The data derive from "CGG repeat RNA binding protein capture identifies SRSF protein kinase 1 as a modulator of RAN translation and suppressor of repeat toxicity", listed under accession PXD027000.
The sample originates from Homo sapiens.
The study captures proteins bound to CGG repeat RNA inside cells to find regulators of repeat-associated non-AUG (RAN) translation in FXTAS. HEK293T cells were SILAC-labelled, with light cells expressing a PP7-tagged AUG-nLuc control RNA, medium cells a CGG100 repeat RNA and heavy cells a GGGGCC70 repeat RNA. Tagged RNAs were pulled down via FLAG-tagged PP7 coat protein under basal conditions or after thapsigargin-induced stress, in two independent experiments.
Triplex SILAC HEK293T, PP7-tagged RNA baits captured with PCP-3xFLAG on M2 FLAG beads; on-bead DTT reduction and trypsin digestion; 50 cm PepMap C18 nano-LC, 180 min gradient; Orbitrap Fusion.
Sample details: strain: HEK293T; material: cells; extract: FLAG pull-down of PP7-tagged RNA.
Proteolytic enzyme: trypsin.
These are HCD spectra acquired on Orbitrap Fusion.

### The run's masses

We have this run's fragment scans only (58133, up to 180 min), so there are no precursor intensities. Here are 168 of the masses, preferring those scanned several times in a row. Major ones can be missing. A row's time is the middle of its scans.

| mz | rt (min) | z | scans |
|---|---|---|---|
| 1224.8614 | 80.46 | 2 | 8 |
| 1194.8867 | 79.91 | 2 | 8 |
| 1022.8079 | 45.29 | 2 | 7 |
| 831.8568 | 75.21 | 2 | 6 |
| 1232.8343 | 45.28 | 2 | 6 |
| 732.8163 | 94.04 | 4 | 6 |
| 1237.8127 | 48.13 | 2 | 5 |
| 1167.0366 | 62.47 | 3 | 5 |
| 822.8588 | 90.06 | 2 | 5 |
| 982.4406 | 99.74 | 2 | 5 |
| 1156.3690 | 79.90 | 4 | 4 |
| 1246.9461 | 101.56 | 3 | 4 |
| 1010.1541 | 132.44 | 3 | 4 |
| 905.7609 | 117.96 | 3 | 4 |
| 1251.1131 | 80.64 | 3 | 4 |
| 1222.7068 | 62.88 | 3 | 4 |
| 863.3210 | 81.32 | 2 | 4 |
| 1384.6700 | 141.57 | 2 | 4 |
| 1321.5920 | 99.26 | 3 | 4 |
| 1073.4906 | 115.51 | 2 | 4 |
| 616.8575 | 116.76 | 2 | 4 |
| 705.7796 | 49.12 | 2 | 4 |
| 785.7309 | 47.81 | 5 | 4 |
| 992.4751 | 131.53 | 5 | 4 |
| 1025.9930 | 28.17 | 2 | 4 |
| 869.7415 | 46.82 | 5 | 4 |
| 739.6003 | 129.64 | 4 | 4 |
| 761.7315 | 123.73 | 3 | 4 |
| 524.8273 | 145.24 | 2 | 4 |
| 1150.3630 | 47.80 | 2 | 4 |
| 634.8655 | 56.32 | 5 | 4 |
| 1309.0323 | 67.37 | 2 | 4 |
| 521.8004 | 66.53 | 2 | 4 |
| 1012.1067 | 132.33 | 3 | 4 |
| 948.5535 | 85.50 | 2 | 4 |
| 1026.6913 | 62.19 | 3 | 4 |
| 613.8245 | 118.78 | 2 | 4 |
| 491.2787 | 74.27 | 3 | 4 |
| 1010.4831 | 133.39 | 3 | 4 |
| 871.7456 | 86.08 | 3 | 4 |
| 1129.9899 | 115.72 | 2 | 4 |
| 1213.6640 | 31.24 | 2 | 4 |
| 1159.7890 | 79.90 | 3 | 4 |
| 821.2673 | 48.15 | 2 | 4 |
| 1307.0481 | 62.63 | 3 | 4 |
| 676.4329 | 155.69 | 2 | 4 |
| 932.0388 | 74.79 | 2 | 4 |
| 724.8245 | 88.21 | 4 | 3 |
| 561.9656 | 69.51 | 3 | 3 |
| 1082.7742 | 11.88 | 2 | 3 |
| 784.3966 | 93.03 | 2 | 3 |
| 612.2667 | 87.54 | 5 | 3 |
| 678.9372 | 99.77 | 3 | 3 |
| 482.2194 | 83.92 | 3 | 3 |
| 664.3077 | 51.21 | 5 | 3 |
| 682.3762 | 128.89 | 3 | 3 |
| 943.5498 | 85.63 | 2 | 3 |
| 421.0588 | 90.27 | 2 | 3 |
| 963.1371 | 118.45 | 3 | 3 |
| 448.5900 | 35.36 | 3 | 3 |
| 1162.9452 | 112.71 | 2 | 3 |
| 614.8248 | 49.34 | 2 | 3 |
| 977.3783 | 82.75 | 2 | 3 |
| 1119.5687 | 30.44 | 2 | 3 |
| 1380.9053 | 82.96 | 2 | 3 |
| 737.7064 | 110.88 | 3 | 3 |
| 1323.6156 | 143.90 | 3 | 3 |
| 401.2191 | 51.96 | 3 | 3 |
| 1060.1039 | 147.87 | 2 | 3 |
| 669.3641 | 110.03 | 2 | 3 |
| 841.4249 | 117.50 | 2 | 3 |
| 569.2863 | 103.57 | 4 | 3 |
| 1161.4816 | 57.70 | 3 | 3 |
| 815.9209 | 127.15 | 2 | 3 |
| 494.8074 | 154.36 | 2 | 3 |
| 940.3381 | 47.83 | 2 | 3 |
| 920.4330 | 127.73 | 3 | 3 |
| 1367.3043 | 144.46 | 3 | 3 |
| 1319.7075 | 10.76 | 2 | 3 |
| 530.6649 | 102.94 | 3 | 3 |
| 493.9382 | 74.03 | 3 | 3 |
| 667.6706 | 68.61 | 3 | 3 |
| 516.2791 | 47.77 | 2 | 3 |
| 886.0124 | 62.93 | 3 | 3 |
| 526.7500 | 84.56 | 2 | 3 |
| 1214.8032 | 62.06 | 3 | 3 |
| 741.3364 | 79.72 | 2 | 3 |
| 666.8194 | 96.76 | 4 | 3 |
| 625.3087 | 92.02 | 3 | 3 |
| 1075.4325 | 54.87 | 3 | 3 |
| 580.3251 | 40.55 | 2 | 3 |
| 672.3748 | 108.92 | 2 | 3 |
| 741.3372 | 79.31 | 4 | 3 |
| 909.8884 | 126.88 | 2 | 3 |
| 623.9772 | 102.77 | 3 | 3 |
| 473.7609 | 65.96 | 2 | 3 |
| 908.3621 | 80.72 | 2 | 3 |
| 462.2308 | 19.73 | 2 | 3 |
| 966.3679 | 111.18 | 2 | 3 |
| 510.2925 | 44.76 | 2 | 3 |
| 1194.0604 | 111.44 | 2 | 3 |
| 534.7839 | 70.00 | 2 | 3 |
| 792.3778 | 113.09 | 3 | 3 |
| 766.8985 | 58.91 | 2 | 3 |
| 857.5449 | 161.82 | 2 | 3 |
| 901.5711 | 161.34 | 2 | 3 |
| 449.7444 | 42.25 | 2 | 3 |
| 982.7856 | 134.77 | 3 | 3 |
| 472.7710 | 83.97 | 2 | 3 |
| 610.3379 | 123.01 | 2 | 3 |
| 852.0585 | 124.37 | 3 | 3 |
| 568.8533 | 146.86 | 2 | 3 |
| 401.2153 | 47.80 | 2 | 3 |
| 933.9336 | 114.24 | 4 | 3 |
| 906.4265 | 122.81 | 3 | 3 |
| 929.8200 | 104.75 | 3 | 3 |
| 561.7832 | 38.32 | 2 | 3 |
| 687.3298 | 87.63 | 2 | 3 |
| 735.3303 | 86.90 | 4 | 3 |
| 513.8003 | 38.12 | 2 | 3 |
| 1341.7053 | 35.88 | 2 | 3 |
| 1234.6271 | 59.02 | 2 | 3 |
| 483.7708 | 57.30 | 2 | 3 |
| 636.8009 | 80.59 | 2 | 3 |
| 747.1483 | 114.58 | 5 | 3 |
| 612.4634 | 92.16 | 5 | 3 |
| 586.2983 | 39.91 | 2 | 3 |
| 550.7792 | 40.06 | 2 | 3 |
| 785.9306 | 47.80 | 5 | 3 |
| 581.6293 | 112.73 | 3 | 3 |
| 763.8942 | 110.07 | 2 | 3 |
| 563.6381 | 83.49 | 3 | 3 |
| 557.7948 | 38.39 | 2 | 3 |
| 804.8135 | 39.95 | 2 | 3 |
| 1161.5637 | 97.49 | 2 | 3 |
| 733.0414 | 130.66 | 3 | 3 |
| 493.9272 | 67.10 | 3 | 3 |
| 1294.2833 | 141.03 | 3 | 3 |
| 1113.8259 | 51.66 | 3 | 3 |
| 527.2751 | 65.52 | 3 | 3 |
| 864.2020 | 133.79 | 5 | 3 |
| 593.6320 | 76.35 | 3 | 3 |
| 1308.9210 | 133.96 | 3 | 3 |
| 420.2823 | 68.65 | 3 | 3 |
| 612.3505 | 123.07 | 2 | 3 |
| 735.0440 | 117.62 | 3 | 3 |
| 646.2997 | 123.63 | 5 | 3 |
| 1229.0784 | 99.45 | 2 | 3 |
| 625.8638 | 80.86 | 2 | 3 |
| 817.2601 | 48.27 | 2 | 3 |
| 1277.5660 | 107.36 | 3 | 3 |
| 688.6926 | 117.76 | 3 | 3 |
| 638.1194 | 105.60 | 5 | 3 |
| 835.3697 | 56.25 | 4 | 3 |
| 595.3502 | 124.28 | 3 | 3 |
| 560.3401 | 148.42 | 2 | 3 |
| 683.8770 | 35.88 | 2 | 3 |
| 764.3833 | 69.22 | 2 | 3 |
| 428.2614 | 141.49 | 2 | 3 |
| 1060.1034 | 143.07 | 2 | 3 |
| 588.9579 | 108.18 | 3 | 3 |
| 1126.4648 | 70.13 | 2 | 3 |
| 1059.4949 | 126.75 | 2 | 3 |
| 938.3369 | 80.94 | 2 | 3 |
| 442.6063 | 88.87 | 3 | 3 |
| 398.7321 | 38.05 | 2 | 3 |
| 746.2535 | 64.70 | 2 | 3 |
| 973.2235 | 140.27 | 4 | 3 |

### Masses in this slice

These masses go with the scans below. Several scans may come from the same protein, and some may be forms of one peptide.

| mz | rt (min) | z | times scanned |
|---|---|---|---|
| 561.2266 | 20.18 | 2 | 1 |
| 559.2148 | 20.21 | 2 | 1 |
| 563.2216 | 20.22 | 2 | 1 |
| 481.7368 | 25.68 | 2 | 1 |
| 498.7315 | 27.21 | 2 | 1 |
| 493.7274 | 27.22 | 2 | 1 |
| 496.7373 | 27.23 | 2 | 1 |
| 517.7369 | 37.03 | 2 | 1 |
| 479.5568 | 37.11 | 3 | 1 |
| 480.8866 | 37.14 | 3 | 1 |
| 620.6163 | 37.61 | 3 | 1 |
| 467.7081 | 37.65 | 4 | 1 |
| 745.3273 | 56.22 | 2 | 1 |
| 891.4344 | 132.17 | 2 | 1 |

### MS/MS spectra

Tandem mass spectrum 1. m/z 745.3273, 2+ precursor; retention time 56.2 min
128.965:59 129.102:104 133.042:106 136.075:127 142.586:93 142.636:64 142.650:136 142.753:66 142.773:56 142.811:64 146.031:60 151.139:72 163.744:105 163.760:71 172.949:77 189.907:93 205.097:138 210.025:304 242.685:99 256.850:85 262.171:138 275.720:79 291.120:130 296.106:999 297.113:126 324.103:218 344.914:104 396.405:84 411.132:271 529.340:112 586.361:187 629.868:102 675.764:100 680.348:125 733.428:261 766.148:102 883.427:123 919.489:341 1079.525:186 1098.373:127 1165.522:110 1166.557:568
Proposed peptides:
  C[Carbamidomethyl]YSC[Carbamidomethyl]GEFGHIQK[Label:2H(4)] [0.99]
Protein: CCHC-type zinc finger nucleic acid binding protein (CNBP, P62633)
Fragment annotation:
| m/z | ion |
|---|---|
| 133.042 | a(1) |
| 136.075 | imm. Y |
| 151.139 | y(1) |
| 205.097 | FG internal |
| 262.171 | y(2)-NH3 |
| 296.106 | a(2) |
| 324.103 | b(2) |
| 411.132 | b(3) |
| 529.340 | y(4) |
| 586.361 | y(5) |
| 733.428 | y(6) |
| 919.489 | y(8) |
| 1079.525 | y(9) |
| 1098.373 | b(9) |
| 1166.557 | y(10) |

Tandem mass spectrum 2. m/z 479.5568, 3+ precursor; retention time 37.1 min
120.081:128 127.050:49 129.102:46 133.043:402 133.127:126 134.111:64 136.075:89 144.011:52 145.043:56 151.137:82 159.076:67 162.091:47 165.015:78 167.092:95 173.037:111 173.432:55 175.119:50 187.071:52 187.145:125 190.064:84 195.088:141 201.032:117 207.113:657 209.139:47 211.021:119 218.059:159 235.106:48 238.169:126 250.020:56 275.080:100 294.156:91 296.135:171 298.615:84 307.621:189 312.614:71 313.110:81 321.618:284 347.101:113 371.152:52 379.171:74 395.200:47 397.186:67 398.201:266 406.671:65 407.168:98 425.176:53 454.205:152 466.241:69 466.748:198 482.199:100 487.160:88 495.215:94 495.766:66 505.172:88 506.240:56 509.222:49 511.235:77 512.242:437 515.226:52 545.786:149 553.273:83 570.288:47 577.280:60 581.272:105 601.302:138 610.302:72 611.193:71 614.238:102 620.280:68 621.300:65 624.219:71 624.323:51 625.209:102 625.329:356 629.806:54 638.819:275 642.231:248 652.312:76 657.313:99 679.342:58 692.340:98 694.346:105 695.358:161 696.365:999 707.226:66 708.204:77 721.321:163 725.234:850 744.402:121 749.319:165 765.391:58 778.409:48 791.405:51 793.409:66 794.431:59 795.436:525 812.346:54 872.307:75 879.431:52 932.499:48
Proposed peptides:
  C[Carbamidomethyl]GETGHVAINC[Carbamidomethyl]SK[Label:2H(4)] [0.99]
Protein: CCHC-type zinc finger nucleic acid binding protein (CNBP, P62633)
Fragment annotation:
| m/z | ion |
|---|---|
| 133.043 | a(1) |
| 133.127 | y(1)-H2O |
| 134.111 | y(1)-NH3 |
| 151.137 | y(1) |
| 159.076 | TG internal |
| 167.092 | GH-CO internal |
| 187.071 | GE internal |
| 190.064 | a(2) |
| 195.088 | GH internal |
| 218.059 | b(2) |
| 238.169 | y(2) |
| 275.080 | NC[Carbamidomethyl] internal |
| 294.156 | GHV internal |
| 296.135 | TGH internal |
| 312.614 | b(6)-H2O²⁺ |
| 321.618 | b(6)²⁺ |
| 347.101 | b(3) |
| 371.152 | b(7)²⁺ |
| 398.201 | y(3) |
| 406.671 | b(8)²⁺ |
| 425.176 | ETGH internal |
| 454.205 | b(9)-H2O²⁺ |
| 466.748 | y(8)²⁺ |
| 487.160 | b(5)-H2O |
| 495.215 | y(4)-NH3 |
| 505.172 | b(5) |
| 511.235 | b(10)-H2O²⁺ |
| 512.242 | y(4) |
| 545.786 | y(10)²⁺ |
| 601.302 | y(11)-H2O²⁺ |
| 610.302 | y(11)²⁺ |
| 614.238 | a(6) |
| 624.219 | b(6)-H2O |
| 625.329 | y(5) |
| 629.806 | y(12)-H2O²⁺ |
| 638.819 | y(12)²⁺ |
| 642.231 | b(6) |
| 679.342 | y(6)-NH3 |
| 696.365 | y(6) |
| 778.409 | y(7)-NH3 |
| 795.436 | y(7) |
| 812.346 | b(8) |
| 932.499 | y(8) |

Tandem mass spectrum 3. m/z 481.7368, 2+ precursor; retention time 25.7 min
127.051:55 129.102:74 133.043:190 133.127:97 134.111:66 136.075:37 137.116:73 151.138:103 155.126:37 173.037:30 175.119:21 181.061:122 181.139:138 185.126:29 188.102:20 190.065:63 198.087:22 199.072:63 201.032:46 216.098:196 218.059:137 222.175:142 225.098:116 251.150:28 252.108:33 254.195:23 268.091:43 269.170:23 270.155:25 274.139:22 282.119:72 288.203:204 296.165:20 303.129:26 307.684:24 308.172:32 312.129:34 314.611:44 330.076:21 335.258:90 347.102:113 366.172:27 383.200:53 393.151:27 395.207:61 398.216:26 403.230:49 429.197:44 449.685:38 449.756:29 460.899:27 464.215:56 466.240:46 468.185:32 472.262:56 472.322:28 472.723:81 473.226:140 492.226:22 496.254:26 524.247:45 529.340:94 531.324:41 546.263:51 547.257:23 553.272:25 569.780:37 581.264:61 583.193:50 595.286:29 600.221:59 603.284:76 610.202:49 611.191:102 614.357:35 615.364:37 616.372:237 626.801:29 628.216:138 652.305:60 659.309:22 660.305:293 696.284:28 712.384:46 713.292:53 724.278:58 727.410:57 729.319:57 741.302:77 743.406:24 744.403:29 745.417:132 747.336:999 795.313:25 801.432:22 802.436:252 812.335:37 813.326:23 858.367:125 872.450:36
Proposed peptides:
  C[Carbamidomethyl]GESGHLAK[Label:2H(4)] [0.99]
Protein: CCHC-type zinc finger nucleic acid binding protein (CNBP, P62633)
Fragment annotation:
| m/z | ion |
|---|---|
| 133.043 | a(1) |
| 133.127 | y(1)-H2O |
| 134.111 | y(1)-NH3 |
| 151.138 | y(1) |
| 190.065 | a(2) |
| 218.059 | b(2) |
| 222.175 | y(2) |
| 282.119 | SGH internal |
| 308.172 | GHL internal |
| 314.611 | b(6)²⁺ |
| 335.258 | y(3) |
| 347.102 | b(3) |
| 395.207 | SGHL internal |
| 472.322 | y(4) |
| 473.226 | precursor-NH3²⁺ |
| 529.340 | y(5) |
| 600.221 | a(6) |
| 610.202 | b(6)-H2O |
| 616.372 | y(6) |
| 628.216 | b(6) |
| 727.410 | y(7)-H2O |
| 741.302 | b(7) |
| 745.417 | y(7) |
| 802.436 | y(8) |
| 812.335 | b(8) |

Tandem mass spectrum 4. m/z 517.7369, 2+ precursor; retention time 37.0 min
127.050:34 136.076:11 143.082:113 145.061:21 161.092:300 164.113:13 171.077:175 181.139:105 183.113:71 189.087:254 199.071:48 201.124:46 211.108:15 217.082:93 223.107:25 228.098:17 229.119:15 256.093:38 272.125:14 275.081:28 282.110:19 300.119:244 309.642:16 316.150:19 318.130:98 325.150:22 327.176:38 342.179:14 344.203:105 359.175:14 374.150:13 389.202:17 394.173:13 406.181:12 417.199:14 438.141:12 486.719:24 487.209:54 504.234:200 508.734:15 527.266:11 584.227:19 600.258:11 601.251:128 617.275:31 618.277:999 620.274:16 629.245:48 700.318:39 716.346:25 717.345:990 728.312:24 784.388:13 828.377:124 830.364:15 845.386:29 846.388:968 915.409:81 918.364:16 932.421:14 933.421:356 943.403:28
Proposed peptides:
  TSEVNC[Carbamidomethyl]YR[Label:13C(6)] [0.99]
Protein: CCHC-type zinc finger nucleic acid binding protein (CNBP, P62633)
Fragment annotation:
| m/z | ion |
|---|---|
| 136.076 | imm. Y |
| 161.092 | a(2) |
| 164.113 | y(1)-NH3 |
| 171.077 | b(2)-H2O |
| 181.139 | y(1) |
| 189.087 | b(2) |
| 199.071 | SE-H2O internal |
| 201.124 | EV-CO internal |
| 211.108 | EV-H2O internal |
| 217.082 | SE internal |
| 229.119 | EV internal |
| 275.081 | NC[Carbamidomethyl] internal |
| 300.119 | b(3)-H2O |
| 309.642 | y(4)²⁺ |
| 316.150 | SEV internal |
| 318.130 | b(3) |
| 327.176 | y(2)-NH3 |
| 344.203 | y(2) |
| 359.175 | y(5)²⁺ |
| 374.150 | VNC[Carbamidomethyl] internal |
| 389.202 | a(4) |
| 417.199 | b(4) |
| 438.141 | NC[Carbamidomethyl]Y internal |
| 487.209 | y(3)-NH3 |
| 504.234 | y(3) |
| 508.734 | precursor-H2O²⁺ |
| 601.251 | y(4)-NH3 |
| 618.277 | y(4) |
| 700.318 | y(5)-NH3 |
| 717.345 | y(5) |
| 828.377 | y(6)-H2O |
| 846.388 | y(6) |
| 915.409 | y(7)-H2O |
| 933.421 | y(7) |

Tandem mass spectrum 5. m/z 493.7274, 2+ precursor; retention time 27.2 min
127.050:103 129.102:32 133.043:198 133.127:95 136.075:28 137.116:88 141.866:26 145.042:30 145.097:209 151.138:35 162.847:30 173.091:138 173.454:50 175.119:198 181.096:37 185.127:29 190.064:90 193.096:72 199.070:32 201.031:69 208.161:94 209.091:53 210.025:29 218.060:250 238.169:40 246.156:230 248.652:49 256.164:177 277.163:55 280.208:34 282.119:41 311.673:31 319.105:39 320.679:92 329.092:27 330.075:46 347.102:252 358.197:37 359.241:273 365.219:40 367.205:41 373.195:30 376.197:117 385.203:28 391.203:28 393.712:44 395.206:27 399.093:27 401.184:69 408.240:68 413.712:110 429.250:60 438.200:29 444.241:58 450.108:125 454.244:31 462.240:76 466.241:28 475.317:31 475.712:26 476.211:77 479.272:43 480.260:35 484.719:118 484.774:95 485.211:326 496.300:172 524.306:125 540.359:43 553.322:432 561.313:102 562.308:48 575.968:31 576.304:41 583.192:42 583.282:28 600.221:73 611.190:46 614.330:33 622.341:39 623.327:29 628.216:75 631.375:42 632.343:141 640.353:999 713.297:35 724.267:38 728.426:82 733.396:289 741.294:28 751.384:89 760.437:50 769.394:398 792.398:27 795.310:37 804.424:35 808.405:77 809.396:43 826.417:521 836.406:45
Proposed peptides:
  C[Carbamidomethyl]GESGHLAR [0.99]
Protein: CCHC-type zinc finger nucleic acid binding protein (CNBP, P62633)
Fragment annotation:
| m/z | ion |
|---|---|
| 133.043 | a(1) |
| 175.119 | y(1) |
| 185.127 | LA internal |
| 190.064 | a(2) |
| 218.060 | b(2) |
| 246.156 | y(2) |
| 248.652 | y(4)²⁺ |
| 277.163 | y(5)²⁺ |
| 282.119 | SGH internal |
| 311.673 | y(6)-H2O²⁺ |
| 319.105 | a(3) |
| 320.679 | y(6)²⁺ |
| 329.092 | b(3)-H2O |
| 347.102 | b(3) |
| 359.241 | y(3) |
| 376.197 | y(7)-H2O²⁺ |
| 385.203 | y(7)²⁺ |
| 395.206 | SGHL internal |
| 413.712 | y(8)²⁺ |
| 479.272 | y(4)-NH3 |
| 484.719 | precursor-H2O²⁺ |
| 485.211 | precursor-NH3²⁺ |
| 496.300 | y(4) |
| 553.322 | y(5) |
| 600.221 | a(6) |
| 622.341 | y(6)-H2O |
| 623.327 | y(6)-NH3 |
| 628.216 | b(6) |
| 640.353 | y(6) |
| 741.294 | b(7) |
| 751.384 | y(7)-H2O |
| 769.394 | y(7) |
| 808.405 | y(8)-H2O |
| 809.396 | y(8)-NH3 |
| 826.417 | y(8) |

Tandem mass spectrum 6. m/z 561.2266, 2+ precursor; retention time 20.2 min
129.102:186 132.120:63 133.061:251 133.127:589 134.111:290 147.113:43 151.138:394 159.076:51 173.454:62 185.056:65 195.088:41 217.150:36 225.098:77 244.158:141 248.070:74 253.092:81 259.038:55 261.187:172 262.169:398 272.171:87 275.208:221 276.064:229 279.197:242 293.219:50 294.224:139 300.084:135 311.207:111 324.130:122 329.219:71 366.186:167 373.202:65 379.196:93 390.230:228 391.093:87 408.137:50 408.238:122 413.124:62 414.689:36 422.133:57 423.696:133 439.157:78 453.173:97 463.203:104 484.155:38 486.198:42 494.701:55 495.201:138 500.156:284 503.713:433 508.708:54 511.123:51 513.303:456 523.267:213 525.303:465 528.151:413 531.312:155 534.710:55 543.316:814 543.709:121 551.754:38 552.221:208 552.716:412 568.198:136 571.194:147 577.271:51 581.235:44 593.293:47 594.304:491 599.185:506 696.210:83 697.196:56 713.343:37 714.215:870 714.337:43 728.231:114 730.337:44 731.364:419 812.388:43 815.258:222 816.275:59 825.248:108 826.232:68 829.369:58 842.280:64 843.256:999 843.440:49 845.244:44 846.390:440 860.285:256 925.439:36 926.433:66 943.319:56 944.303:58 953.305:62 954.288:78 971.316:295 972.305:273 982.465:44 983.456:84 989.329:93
Proposed peptides:
  DC[Carbamidomethyl]DHADEQK[Label:2H(4)] [0.99]
Protein: CCHC-type zinc finger nucleic acid binding protein (CNBP, P62633)
Fragment annotation:
| m/z | ion |
|---|---|
| 133.127 | y(1)-H2O |
| 134.111 | y(1)-NH3 |
| 151.138 | y(1) |
| 225.098 | DH-CO internal |
| 248.070 | a(2) |
| 253.092 | DH internal |
| 261.187 | y(2)-H2O |
| 262.169 | y(2)-NH3 |
| 276.064 | b(2) |
| 279.197 | y(2) |
| 324.130 | DHA internal |
| 366.186 | y(6)²⁺ |
| 390.230 | y(3)-H2O |
| 391.093 | b(3) |
| 408.238 | y(3) |
| 413.124 | b(7)-H2O²⁺ |
| 414.689 | y(7)-H2O²⁺ |
| 422.133 | b(7)²⁺ |
| 423.696 | y(7)²⁺ |
| 439.157 | DHAD internal |
| 453.173 | HADE internal |
| 495.201 | y(8)-NH3²⁺ |
| 500.156 | a(4) |
| 503.713 | y(8)²⁺ |
| 523.267 | y(4) |
| 528.151 | b(4) |
| 552.221 | precursor-H2O²⁺ |
| 552.716 | precursor-NH3²⁺ |
| 571.194 | a(5) |
| 577.271 | y(5)-NH3 |
| 594.304 | y(5) |
| 599.185 | b(5) |
| 696.210 | b(6)-H2O |
| 714.215 | b(6) |
| 714.337 | y(6)-NH3 |
| 731.364 | y(6) |
| 815.258 | a(7) |
| 825.248 | b(7)-H2O |
| 829.369 | y(7)-NH3 |
| 843.256 | b(7) |
| 846.390 | y(7) |
| 943.319 | a(8) |
| 953.305 | b(8)-H2O |
| 954.288 | b(8)-NH3 |
| 971.316 | b(8) |

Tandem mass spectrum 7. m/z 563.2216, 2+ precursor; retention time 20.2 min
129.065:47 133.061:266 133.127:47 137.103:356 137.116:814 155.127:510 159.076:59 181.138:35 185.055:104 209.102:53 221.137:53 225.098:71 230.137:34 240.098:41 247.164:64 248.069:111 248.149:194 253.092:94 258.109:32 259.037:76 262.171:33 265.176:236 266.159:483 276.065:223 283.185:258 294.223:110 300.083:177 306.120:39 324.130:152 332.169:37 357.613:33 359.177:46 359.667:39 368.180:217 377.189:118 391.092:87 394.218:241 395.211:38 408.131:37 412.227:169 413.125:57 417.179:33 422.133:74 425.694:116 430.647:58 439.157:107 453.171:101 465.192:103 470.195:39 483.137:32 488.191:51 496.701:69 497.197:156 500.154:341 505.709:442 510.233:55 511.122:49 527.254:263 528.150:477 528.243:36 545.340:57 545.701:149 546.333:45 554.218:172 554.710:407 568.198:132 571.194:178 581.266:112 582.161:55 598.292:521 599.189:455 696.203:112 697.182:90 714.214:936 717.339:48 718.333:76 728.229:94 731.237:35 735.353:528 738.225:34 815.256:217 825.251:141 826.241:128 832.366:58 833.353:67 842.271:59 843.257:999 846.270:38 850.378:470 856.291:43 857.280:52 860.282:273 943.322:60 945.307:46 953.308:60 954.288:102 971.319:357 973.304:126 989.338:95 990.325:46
Against scan 6, this peptide measures about 3.99 Da heavier. Recurring here: that scan's b(2), b(3), b(4), b(5), b(6), b(7), b(7)²⁺ and b(8). Shifted by that mass: scan 6's y(1) to 155.127, y(2) to 283.185, y(3) to 412.227, y(4) to 527.254, y(5) to 598.292.
Proposed peptides:
  DC[Carbamidomethyl]DHADEQK[Label:13C(6)15N(2)] [0.99]
Protein: CCHC-type zinc finger nucleic acid binding protein (CNBP, P62633)
Fragment annotation:
| m/z | ion |
|---|---|
| 137.116 | y(1)-H2O |
| 155.127 | y(1) |
| 209.102 | HA internal |
| 225.098 | DH-CO internal |
| 240.098 | EQ-H2O internal |
| 248.069 | a(2) |
| 253.092 | DH internal |
| 258.109 | EQ internal |
| 265.176 | y(2)-H2O |
| 266.159 | y(2)-NH3 |
| 276.065 | b(2) |
| 283.185 | y(2) |
| 324.130 | DHA internal |
| 357.613 | b(6)²⁺ |
| 359.177 | y(6)-H2O²⁺ |
| 359.667 | y(6)-NH3²⁺ |
| 368.180 | y(6)²⁺ |
| 391.092 | b(3) |
| 394.218 | y(3)-H2O |
| 412.227 | y(3) |
| 413.125 | b(7)-H2O²⁺ |
| 417.179 | y(7)-NH3²⁺ |
| 422.133 | b(7)²⁺ |
| 425.694 | y(7)²⁺ |
| 439.157 | DHAD internal |
| 453.171 | HADE internal |
| 496.701 | y(8)-H2O²⁺ |
| 497.197 | y(8)-NH3²⁺ |
| 500.154 | a(4) |
| 505.709 | y(8)²⁺ |
| 510.233 | y(4)-NH3 |
| 527.254 | y(4) |
| 528.150 | b(4) |
| 554.218 | precursor-H2O²⁺ |
| 554.710 | precursor-NH3²⁺ |
| 571.194 | a(5) |
| 581.266 | y(5)-NH3 |
| 598.292 | y(5) |
| 599.189 | b(5) |
| 696.203 | b(6)-H2O |
| 714.214 | b(6) |
| 717.339 | y(6)-H2O |
| 718.333 | y(6)-NH3 |
| 735.353 | y(6) |
| 825.251 | b(7)-H2O |
| 832.366 | y(7)-H2O |
| 833.353 | y(7)-NH3 |
| 843.257 | b(7) |
| 850.378 | y(7) |
| 943.322 | a(8) |
| 953.308 | b(8)-H2O |
| 954.288 | b(8)-NH3 |
| 971.319 | b(8) |

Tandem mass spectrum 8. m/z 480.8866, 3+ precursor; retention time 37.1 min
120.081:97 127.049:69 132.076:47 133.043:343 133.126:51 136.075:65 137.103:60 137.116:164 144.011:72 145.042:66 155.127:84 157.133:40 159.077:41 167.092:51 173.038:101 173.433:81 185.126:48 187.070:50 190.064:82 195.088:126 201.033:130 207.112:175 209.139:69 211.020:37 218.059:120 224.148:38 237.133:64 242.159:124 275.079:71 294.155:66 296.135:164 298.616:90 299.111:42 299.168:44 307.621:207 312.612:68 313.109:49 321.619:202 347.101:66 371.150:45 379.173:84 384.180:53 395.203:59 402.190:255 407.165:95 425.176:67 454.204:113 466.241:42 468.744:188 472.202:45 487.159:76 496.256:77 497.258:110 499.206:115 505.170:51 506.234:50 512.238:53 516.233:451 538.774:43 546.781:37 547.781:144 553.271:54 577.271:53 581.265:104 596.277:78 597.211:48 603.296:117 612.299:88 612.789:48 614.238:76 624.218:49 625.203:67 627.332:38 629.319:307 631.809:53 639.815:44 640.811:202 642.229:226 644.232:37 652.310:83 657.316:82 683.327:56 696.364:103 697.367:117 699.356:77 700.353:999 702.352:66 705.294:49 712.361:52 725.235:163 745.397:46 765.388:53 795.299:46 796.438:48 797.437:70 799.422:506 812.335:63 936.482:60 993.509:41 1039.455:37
Against scan 2, this peptide measures about 3.99 Da heavier. The peaks in common include scan 2's b(2), b(3), b(5), b(6), b(6)²⁺, b(7)²⁺ and b(8). Shifted by that mass: that scan's y(1) to 155.127, y(2) to 242.159, y(3) to 402.190, y(4) to 516.233, y(5) to 629.319.
Proposed peptides:
  C[Carbamidomethyl]GETGHVAINC[Carbamidomethyl]SK[Label:13C(6)15N(2)] [0.99]
Protein: CCHC-type zinc finger nucleic acid binding protein (CNBP, P62633)
Fragment annotation:
| m/z | ion |
|---|---|
| 133.043 | a(1) |
| 137.116 | y(1)-H2O |
| 155.127 | y(1) |
| 159.077 | TG internal |
| 167.092 | GH-CO internal |
| 187.070 | GE internal |
| 190.064 | a(2) |
| 195.088 | GH internal |
| 209.139 | HV-CO internal |
| 218.059 | b(2) |
| 224.148 | y(2)-H2O |
| 237.133 | HV internal |
| 242.159 | y(2) |
| 275.079 | NC[Carbamidomethyl] internal |
| 294.155 | GHV internal |
| 296.135 | TGH internal |
| 312.612 | b(6)-H2O²⁺ |
| 321.619 | b(6)²⁺ |
| 347.101 | b(3) |
| 371.150 | b(7)²⁺ |
| 384.180 | y(3)-H2O |
| 395.203 | TGHV internal |
| 402.190 | y(3) |
| 425.176 | ETGH internal |
| 454.204 | b(9)-H2O²⁺ |
| 468.744 | y(8)²⁺ |
| 487.159 | b(5)-H2O |
| 497.258 | y(9)²⁺ |
| 499.206 | y(4)-NH3 |
| 505.170 | b(5) |
| 516.233 | y(4) |
| 538.774 | y(10)-H2O²⁺ |
| 547.781 | y(10)²⁺ |
| 603.296 | y(11)-H2O²⁺ |
| 612.299 | y(11)²⁺ |
| 614.238 | a(6) |
| 624.218 | b(6)-H2O |
| 629.319 | y(5) |
| 631.809 | y(12)-H2O²⁺ |
| 640.811 | y(12)²⁺ |
| 642.229 | b(6) |
| 683.327 | y(6)-NH3 |
| 700.353 | y(6) |
| 799.422 | y(7) |
| 812.335 | b(8) |
| 936.482 | y(8) |
| 993.509 | y(9) |
| 1039.455 | b(10) |

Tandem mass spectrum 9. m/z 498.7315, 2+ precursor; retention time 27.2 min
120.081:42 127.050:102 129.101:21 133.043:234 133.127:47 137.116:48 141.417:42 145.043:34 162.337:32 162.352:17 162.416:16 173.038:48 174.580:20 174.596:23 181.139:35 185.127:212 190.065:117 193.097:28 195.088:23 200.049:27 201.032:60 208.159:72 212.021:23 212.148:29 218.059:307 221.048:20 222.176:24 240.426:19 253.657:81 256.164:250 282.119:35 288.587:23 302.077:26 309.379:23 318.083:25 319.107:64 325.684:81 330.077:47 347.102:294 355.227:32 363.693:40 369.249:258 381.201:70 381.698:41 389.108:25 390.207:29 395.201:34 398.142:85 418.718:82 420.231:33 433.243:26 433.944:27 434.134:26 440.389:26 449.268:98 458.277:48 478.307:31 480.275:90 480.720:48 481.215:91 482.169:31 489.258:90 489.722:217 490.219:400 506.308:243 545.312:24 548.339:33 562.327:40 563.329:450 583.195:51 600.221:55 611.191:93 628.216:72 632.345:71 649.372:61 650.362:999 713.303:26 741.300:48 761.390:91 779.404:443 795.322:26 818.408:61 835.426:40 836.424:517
Compared with scan 5, the neutral mass is about 10.01 Da heavier. Shared peaks include scan 5's b(2), b(3), b(6) and b(7). Moved by the same mass, divided by the ion's charge: that scan's y(1) to 185.127, y(2) to 256.164, y(3) to 369.249, y(4) to 506.308, y(4)²⁺ to 253.657.
Proposed peptides:
  C[Carbamidomethyl]GESGHLAR[Label:13C(6)15N(4)] [0.99]
Protein: CCHC-type zinc finger nucleic acid binding protein (CNBP, P62633)
Fragment annotation:
| m/z | ion |
|---|---|
| 133.043 | a(1) |
| 185.127 | y(1) |
| 190.065 | a(2) |
| 195.088 | GH internal |
| 200.049 | b(2)-H2O |
| 218.059 | b(2) |
| 253.657 | y(4)²⁺ |
| 256.164 | y(2) |
| 282.119 | SGH internal |
| 319.107 | a(3) |
| 325.684 | y(6)²⁺ |
| 347.102 | b(3) |
| 369.249 | y(3) |
| 381.201 | y(7)-H2O²⁺ |
| 390.207 | y(7)²⁺ |
| 395.201 | SGHL internal |
| 418.718 | y(8)²⁺ |
| 434.134 | b(4) |
| 489.722 | precursor-H2O²⁺ |
| 490.219 | precursor-NH3²⁺ |
| 506.308 | y(4) |
| 563.329 | y(5) |
| 600.221 | a(6) |
| 628.216 | b(6) |
| 632.345 | y(6)-H2O |
| 650.362 | y(6) |
| 713.303 | a(7) |
| 741.300 | b(7) |
| 761.390 | y(7)-H2O |
| 779.404 | y(7) |
| 818.408 | y(8)-H2O |
| 836.424 | y(8) |

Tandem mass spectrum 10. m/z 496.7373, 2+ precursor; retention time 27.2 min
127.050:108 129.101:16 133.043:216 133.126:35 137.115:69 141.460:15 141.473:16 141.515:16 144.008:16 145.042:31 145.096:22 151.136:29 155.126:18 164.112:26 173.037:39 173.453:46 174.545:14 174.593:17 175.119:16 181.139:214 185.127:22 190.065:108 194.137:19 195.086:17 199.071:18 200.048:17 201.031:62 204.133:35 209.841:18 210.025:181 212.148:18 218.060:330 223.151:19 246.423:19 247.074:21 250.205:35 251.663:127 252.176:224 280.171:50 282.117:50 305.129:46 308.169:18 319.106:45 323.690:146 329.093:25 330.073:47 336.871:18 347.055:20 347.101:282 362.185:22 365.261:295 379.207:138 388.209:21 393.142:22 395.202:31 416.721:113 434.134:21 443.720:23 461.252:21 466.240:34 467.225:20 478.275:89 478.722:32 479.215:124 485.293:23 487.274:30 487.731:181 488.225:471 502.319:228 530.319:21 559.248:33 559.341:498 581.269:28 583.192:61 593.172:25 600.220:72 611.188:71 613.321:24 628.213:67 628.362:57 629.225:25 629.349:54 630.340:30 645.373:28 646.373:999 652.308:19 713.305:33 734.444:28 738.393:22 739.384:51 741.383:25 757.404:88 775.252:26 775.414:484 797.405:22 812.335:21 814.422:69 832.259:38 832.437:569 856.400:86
Compared with scan 5, this peptide measures about 6.02 Da heavier. The peaks in common include scan 5's b(2), b(3) and b(6). Shifted by that mass, divided by the ion's charge: that scan's y(1) to 181.139, y(2) to 252.176, y(3) to 365.261, y(4) to 502.319, y(4)²⁺ to 251.663.
Proposed peptides:
  C[Carbamidomethyl]GESGHLAR[Label:13C(6)] [0.99]
Protein: CCHC-type zinc finger nucleic acid binding protein (CNBP, P62633)
Fragment annotation:
| m/z | ion |
|---|---|
| 133.043 | a(1) |
| 164.112 | y(1)-NH3 |
| 181.139 | y(1) |
| 185.127 | LA internal |
| 190.065 | a(2) |
| 195.086 | GH internal |
| 200.048 | b(2)-H2O |
| 218.060 | b(2) |
| 251.663 | y(4)²⁺ |
| 252.176 | y(2) |
| 280.171 | y(5)²⁺ |
| 282.117 | SGH internal |
| 308.169 | GHL internal |
| 319.106 | a(3) |
| 323.690 | y(6)²⁺ |
| 329.093 | b(3)-H2O |
| 347.101 | b(3) |
| 365.261 | y(3) |
| 379.207 | y(7)-H2O²⁺ |
| 388.209 | y(7)²⁺ |
| 395.202 | SGHL internal |
| 416.721 | y(8)²⁺ |
| 434.134 | b(4) |
| 485.293 | y(4)-NH3 |
| 487.731 | precursor-H2O²⁺ |
| 488.225 | precursor-NH3²⁺ |
| 502.319 | y(4) |
| 559.341 | y(5) |
| 600.220 | a(6) |
| 628.213 | b(6) |
| 628.362 | y(6)-H2O |
| 629.349 | y(6)-NH3 |
| 646.373 | y(6) |
| 757.404 | y(7)-H2O |
| 775.414 | y(7) |
| 812.335 | b(8) |
| 814.422 | y(8)-H2O |
| 832.437 | y(8) |

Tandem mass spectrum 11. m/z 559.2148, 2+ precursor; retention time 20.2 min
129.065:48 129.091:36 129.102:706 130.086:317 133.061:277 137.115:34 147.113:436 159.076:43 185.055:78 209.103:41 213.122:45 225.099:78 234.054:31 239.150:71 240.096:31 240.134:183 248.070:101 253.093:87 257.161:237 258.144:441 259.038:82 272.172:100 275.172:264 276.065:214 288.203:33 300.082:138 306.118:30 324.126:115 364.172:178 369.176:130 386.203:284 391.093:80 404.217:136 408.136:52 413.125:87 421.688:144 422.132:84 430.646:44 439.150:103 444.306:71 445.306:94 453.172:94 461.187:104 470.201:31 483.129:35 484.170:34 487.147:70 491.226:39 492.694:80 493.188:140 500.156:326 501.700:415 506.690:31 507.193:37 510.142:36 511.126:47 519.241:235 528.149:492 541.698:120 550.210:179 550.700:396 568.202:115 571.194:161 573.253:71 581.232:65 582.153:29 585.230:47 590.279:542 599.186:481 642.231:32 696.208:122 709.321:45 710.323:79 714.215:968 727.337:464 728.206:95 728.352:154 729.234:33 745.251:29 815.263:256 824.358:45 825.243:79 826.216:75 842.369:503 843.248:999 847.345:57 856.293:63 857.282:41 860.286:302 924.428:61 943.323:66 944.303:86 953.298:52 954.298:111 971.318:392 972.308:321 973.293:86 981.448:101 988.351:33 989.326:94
Against scan 6, the neutral mass is about 4.02 Da lighter. The peaks in common include scan 6's b(2), b(3), b(4), b(5), b(6), b(7)²⁺ and b(8). Moved by the same mass: scan 6's y(1) to 147.113, y(2) to 275.172, y(3) to 404.217, y(4) to 519.241, y(5) to 590.279.
Proposed peptides:
  DC[Carbamidomethyl]DHADEQK [0.99]
Protein: CCHC-type zinc finger nucleic acid binding protein (CNBP, P62633)
Fragment annotation:
| m/z | ion |
|---|---|
| 129.102 | y(1)-H2O |
| 130.086 | y(1)-NH3 |
| 147.113 | y(1) |
| 209.103 | HA internal |
| 225.099 | DH-CO internal |
| 248.070 | a(2) |
| 253.093 | DH internal |
| 257.161 | y(2)-H2O |
| 258.144 | y(2)-NH3 |
| 275.172 | y(2) |
| 276.065 | b(2) |
| 364.172 | y(6)²⁺ |
| 386.203 | y(3)-H2O |
| 391.093 | b(3) |
| 404.217 | y(3) |
| 413.125 | b(7)-H2O²⁺ |
| 421.688 | y(7)²⁺ |
| 422.132 | b(7)²⁺ |
| 453.172 | HADE internal |
| 492.694 | y(8)-H2O²⁺ |
| 493.188 | y(8)-NH3²⁺ |
| 500.156 | a(4) |
| 501.700 | y(8)²⁺ |
| 510.142 | b(4)-H2O |
| 519.241 | y(4) |
| 528.149 | b(4) |
| 550.210 | precursor-H2O²⁺ |
| 550.700 | precursor-NH3²⁺ |
| 571.194 | a(5) |
| 573.253 | y(5)-NH3 |
| 590.279 | y(5) |
| 599.186 | b(5) |
| 696.208 | b(6)-H2O |
| 709.321 | y(6)-H2O |
| 714.215 | b(6) |
| 727.337 | y(6) |
| 824.358 | y(7)-H2O |
| 825.243 | b(7)-H2O |
| 842.369 | y(7) |
| 943.323 | a(8) |
| 953.298 | b(8)-H2O |
| 954.298 | b(8)-NH3 |
| 971.318 | b(8) |

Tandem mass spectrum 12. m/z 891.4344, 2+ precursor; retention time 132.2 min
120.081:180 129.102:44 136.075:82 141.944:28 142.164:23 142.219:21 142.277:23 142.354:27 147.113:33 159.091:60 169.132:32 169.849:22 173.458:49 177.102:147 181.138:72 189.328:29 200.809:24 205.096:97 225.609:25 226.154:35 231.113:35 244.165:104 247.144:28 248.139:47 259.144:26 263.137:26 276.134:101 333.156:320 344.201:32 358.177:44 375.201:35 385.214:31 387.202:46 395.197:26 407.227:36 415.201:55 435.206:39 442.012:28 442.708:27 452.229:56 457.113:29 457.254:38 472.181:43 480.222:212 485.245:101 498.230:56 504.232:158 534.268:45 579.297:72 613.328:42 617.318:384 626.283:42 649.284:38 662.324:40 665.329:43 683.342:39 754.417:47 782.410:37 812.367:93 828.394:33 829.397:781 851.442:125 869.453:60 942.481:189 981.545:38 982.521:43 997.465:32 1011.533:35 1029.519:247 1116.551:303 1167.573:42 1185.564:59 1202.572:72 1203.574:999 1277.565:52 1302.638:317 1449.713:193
Proposed peptides:
  GFQFVSSSLPDIC[Carbamidomethyl]YR[Label:13C(6)] [0.99]
Protein: CCHC-type zinc finger nucleic acid binding protein (CNBP, P62633)
Fragment annotation:
| m/z | ion |
|---|---|
| 120.081 | imm. F |
| 136.075 | imm. Y |
| 177.102 | a(2) |
| 181.138 | y(1) |
| 205.096 | b(2) |
| 247.144 | FV internal |
| 248.139 | FQ-CO internal |
| 276.134 | FQ internal |
| 333.156 | b(3) |
| 344.201 | y(2) |
| 375.201 | QFV internal |
| 452.229 | a(4) |
| 480.222 | b(4) |
| 504.232 | y(3) |
| 579.297 | b(5) |
| 617.318 | y(4) |
| 812.367 | y(6)-NH3 |
| 829.397 | y(6) |
| 942.481 | y(7) |
| 1029.519 | y(8) |
| 1116.551 | y(9) |
| 1185.564 | y(10)-H2O |
| 1203.574 | y(10) |
| 1302.638 | y(11) |
| 1449.713 | y(12) |

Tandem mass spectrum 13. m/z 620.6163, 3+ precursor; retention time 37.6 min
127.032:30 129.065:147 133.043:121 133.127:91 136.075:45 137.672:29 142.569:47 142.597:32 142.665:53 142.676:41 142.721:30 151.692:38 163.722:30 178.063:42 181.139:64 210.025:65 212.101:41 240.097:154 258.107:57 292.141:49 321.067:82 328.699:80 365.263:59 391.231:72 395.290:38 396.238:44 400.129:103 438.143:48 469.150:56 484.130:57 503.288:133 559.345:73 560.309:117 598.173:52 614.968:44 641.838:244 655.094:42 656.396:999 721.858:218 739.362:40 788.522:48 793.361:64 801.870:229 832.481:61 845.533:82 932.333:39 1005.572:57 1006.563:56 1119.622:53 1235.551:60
Proposed peptides:
  EQC[Carbamidomethyl]C[Carbamidomethyl]YNC[Carbamidomethyl]GK[Label:2H(4)]PGHLAR[Label:13C(6)] [0.99]
Protein: CCHC-type zinc finger nucleic acid binding protein (CNBP, P62633)
Fragment annotation:
| m/z | ion |
|---|---|
| 133.043 | imm. C(cam) |
| 136.075 | imm. Y |
| 181.139 | y(1) |
| 240.097 | b(2)-H2O |
| 258.107 | b(2) |
| 292.141 | PGH internal |
| 321.067 | C[Carbamidomethyl]C[Carbamidomethyl] internal |
| 328.699 | y(6)²⁺ |
| 365.263 | y(3) |
| 400.129 | b(3)-H2O |
| 438.143 | C[Carbamidomethyl]YN internal |
| 484.130 | C[Carbamidomethyl]C[Carbamidomethyl]Y internal |
| 503.288 | y(9)²⁺ |
| 559.345 | y(5) |
| 560.309 | y(10)²⁺ |
| 598.173 | C[Carbamidomethyl]C[Carbamidomethyl]YN internal |
| 641.838 | y(11)²⁺ |
| 656.396 | y(6) |
| 721.858 | y(12)²⁺ |
| 788.522 | y(7) |
| 793.361 | y(13)-NH3²⁺ |
| 801.870 | y(13)²⁺ |
| 845.533 | y(8) |
| 1005.572 | y(9) |
| 1119.622 | y(10) |

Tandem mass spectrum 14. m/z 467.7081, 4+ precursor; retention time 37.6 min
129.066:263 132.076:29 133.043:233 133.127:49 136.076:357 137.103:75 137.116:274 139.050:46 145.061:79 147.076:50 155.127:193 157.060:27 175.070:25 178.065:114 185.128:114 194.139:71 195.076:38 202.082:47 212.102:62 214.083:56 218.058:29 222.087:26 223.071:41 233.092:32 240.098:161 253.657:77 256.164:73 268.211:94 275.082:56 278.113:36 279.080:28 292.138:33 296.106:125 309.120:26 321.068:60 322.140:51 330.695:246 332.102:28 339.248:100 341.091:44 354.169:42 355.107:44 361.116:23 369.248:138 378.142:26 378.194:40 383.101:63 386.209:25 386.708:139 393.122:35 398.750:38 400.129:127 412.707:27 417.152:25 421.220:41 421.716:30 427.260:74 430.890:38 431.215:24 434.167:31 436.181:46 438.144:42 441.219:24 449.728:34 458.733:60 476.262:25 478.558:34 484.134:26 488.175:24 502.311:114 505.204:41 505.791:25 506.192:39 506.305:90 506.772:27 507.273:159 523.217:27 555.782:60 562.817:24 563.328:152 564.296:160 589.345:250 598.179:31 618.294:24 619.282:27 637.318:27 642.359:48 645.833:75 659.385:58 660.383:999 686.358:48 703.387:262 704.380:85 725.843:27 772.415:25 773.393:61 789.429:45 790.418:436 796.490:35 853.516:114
Against scan 13, this peptide measures about 7.98 Da heavier. Moved by the same mass, divided by the ion's charge: scan 13's y(7) to 796.490, y(8) to 853.516, y(9)²⁺ to 507.273, y(10)²⁺ to 564.296, y(11)²⁺ to 645.833.
Proposed peptides:
  EQC[Carbamidomethyl]C[Carbamidomethyl]YNC[Carbamidomethyl]GK[Label:13C(6)15N(2)]PGHLAR[Label:13C(6)15N(4)] [0.99]
Protein: CCHC-type zinc finger nucleic acid binding protein (CNBP, P62633)
Fragment annotation:
| m/z | ion |
|---|---|
| 133.043 | imm. C(cam) |
| 136.076 | imm. Y |
| 185.128 | y(1) |
| 240.098 | b(2)-H2O |
| 253.657 | y(4)²⁺ |
| 256.164 | y(2) |
| 292.138 | PGH internal |
| 330.695 | y(6)²⁺ |
| 332.102 | NC[Carbamidomethyl]G internal |
| 354.169 | C[Carbamidomethyl]GK[Label:13C(6)15N(2)] internal |
| 369.248 | y(3) |
| 398.750 | y(7)²⁺ |
| 400.129 | b(3)-H2O |
| 427.260 | y(8)²⁺ |
| 430.890 | y(11)³⁺ |
| 438.144 | C[Carbamidomethyl]YN internal |
| 476.262 | PGHLA internal |
| 484.134 | C[Carbamidomethyl]C[Carbamidomethyl]Y internal |
| 506.305 | y(4) |
| 507.273 | y(9)²⁺ |
| 555.782 | y(10)-NH3²⁺ |
| 563.328 | y(5) |
| 564.296 | y(10)²⁺ |
| 598.179 | C[Carbamidomethyl]C[Carbamidomethyl]YN internal |
| 637.318 | y(11)-NH3²⁺ |
| 645.833 | y(11)²⁺ |
| 660.383 | y(6) |
| 725.843 | y(12)²⁺ |
| 796.490 | y(7) |
| 853.516 | y(8) |

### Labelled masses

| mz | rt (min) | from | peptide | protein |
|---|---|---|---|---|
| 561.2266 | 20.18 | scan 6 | DC[Carbamidomethyl]DHADEQK[Label:2H(4)] | CNBP |
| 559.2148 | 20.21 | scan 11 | DC[Carbamidomethyl]DHADEQK | CNBP |
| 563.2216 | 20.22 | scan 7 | DC[Carbamidomethyl]DHADEQK[Label:13C(6)15N(2)] | CNBP |
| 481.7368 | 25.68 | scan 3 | C[Carbamidomethyl]GESGHLAK[Label:2H(4)] | CNBP |
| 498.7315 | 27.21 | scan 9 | C[Carbamidomethyl]GESGHLAR[Label:13C(6)15N(4)] | CNBP |
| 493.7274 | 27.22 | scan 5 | C[Carbamidomethyl]GESGHLAR | CNBP |
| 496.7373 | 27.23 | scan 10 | C[Carbamidomethyl]GESGHLAR[Label:13C(6)] | CNBP |
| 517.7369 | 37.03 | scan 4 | TSEVNC[Carbamidomethyl]YR[Label:13C(6)] | CNBP |
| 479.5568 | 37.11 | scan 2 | C[Carbamidomethyl]GETGHVAINC[Carbamidomethyl]SK[Label:2H(4)] | CNBP |
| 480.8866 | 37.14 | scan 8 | C[Carbamidomethyl]GETGHVAINC[Carbamidomethyl]SK[Label:13C(6)15N(2)] | CNBP |
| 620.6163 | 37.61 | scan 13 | EQC[Carbamidomethyl]C[Carbamidomethyl]YNC[Carbamidomethyl]GK[Label:2H(4)]PGHLAR[Label:13C(6)] | CNBP |
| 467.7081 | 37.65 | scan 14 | EQC[Carbamidomethyl]C[Carbamidomethyl]YNC[Carbamidomethyl]GK[Label:13C(6)15N(2)]PGHLAR[Label:13C(6)15N(4)] | CNBP |
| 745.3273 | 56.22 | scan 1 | C[Carbamidomethyl]YSC[Carbamidomethyl]GEFGHIQK[Label:2H(4)] | CNBP |
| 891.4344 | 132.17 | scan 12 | GFQFVSSSLPDIC[Carbamidomethyl]YR[Label:13C(6)] | CNBP |

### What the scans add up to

- Scans 1, 2, 3, 4, 5, 6, 7, 8, 9, 10, 11, 12, 13 and 14: 8 peptides of CCHC-type zinc finger nucleic acid binding protein (CNBP, P62633). These scans cover residues 42-65, 95-130 and 140-169 of its 177 residues.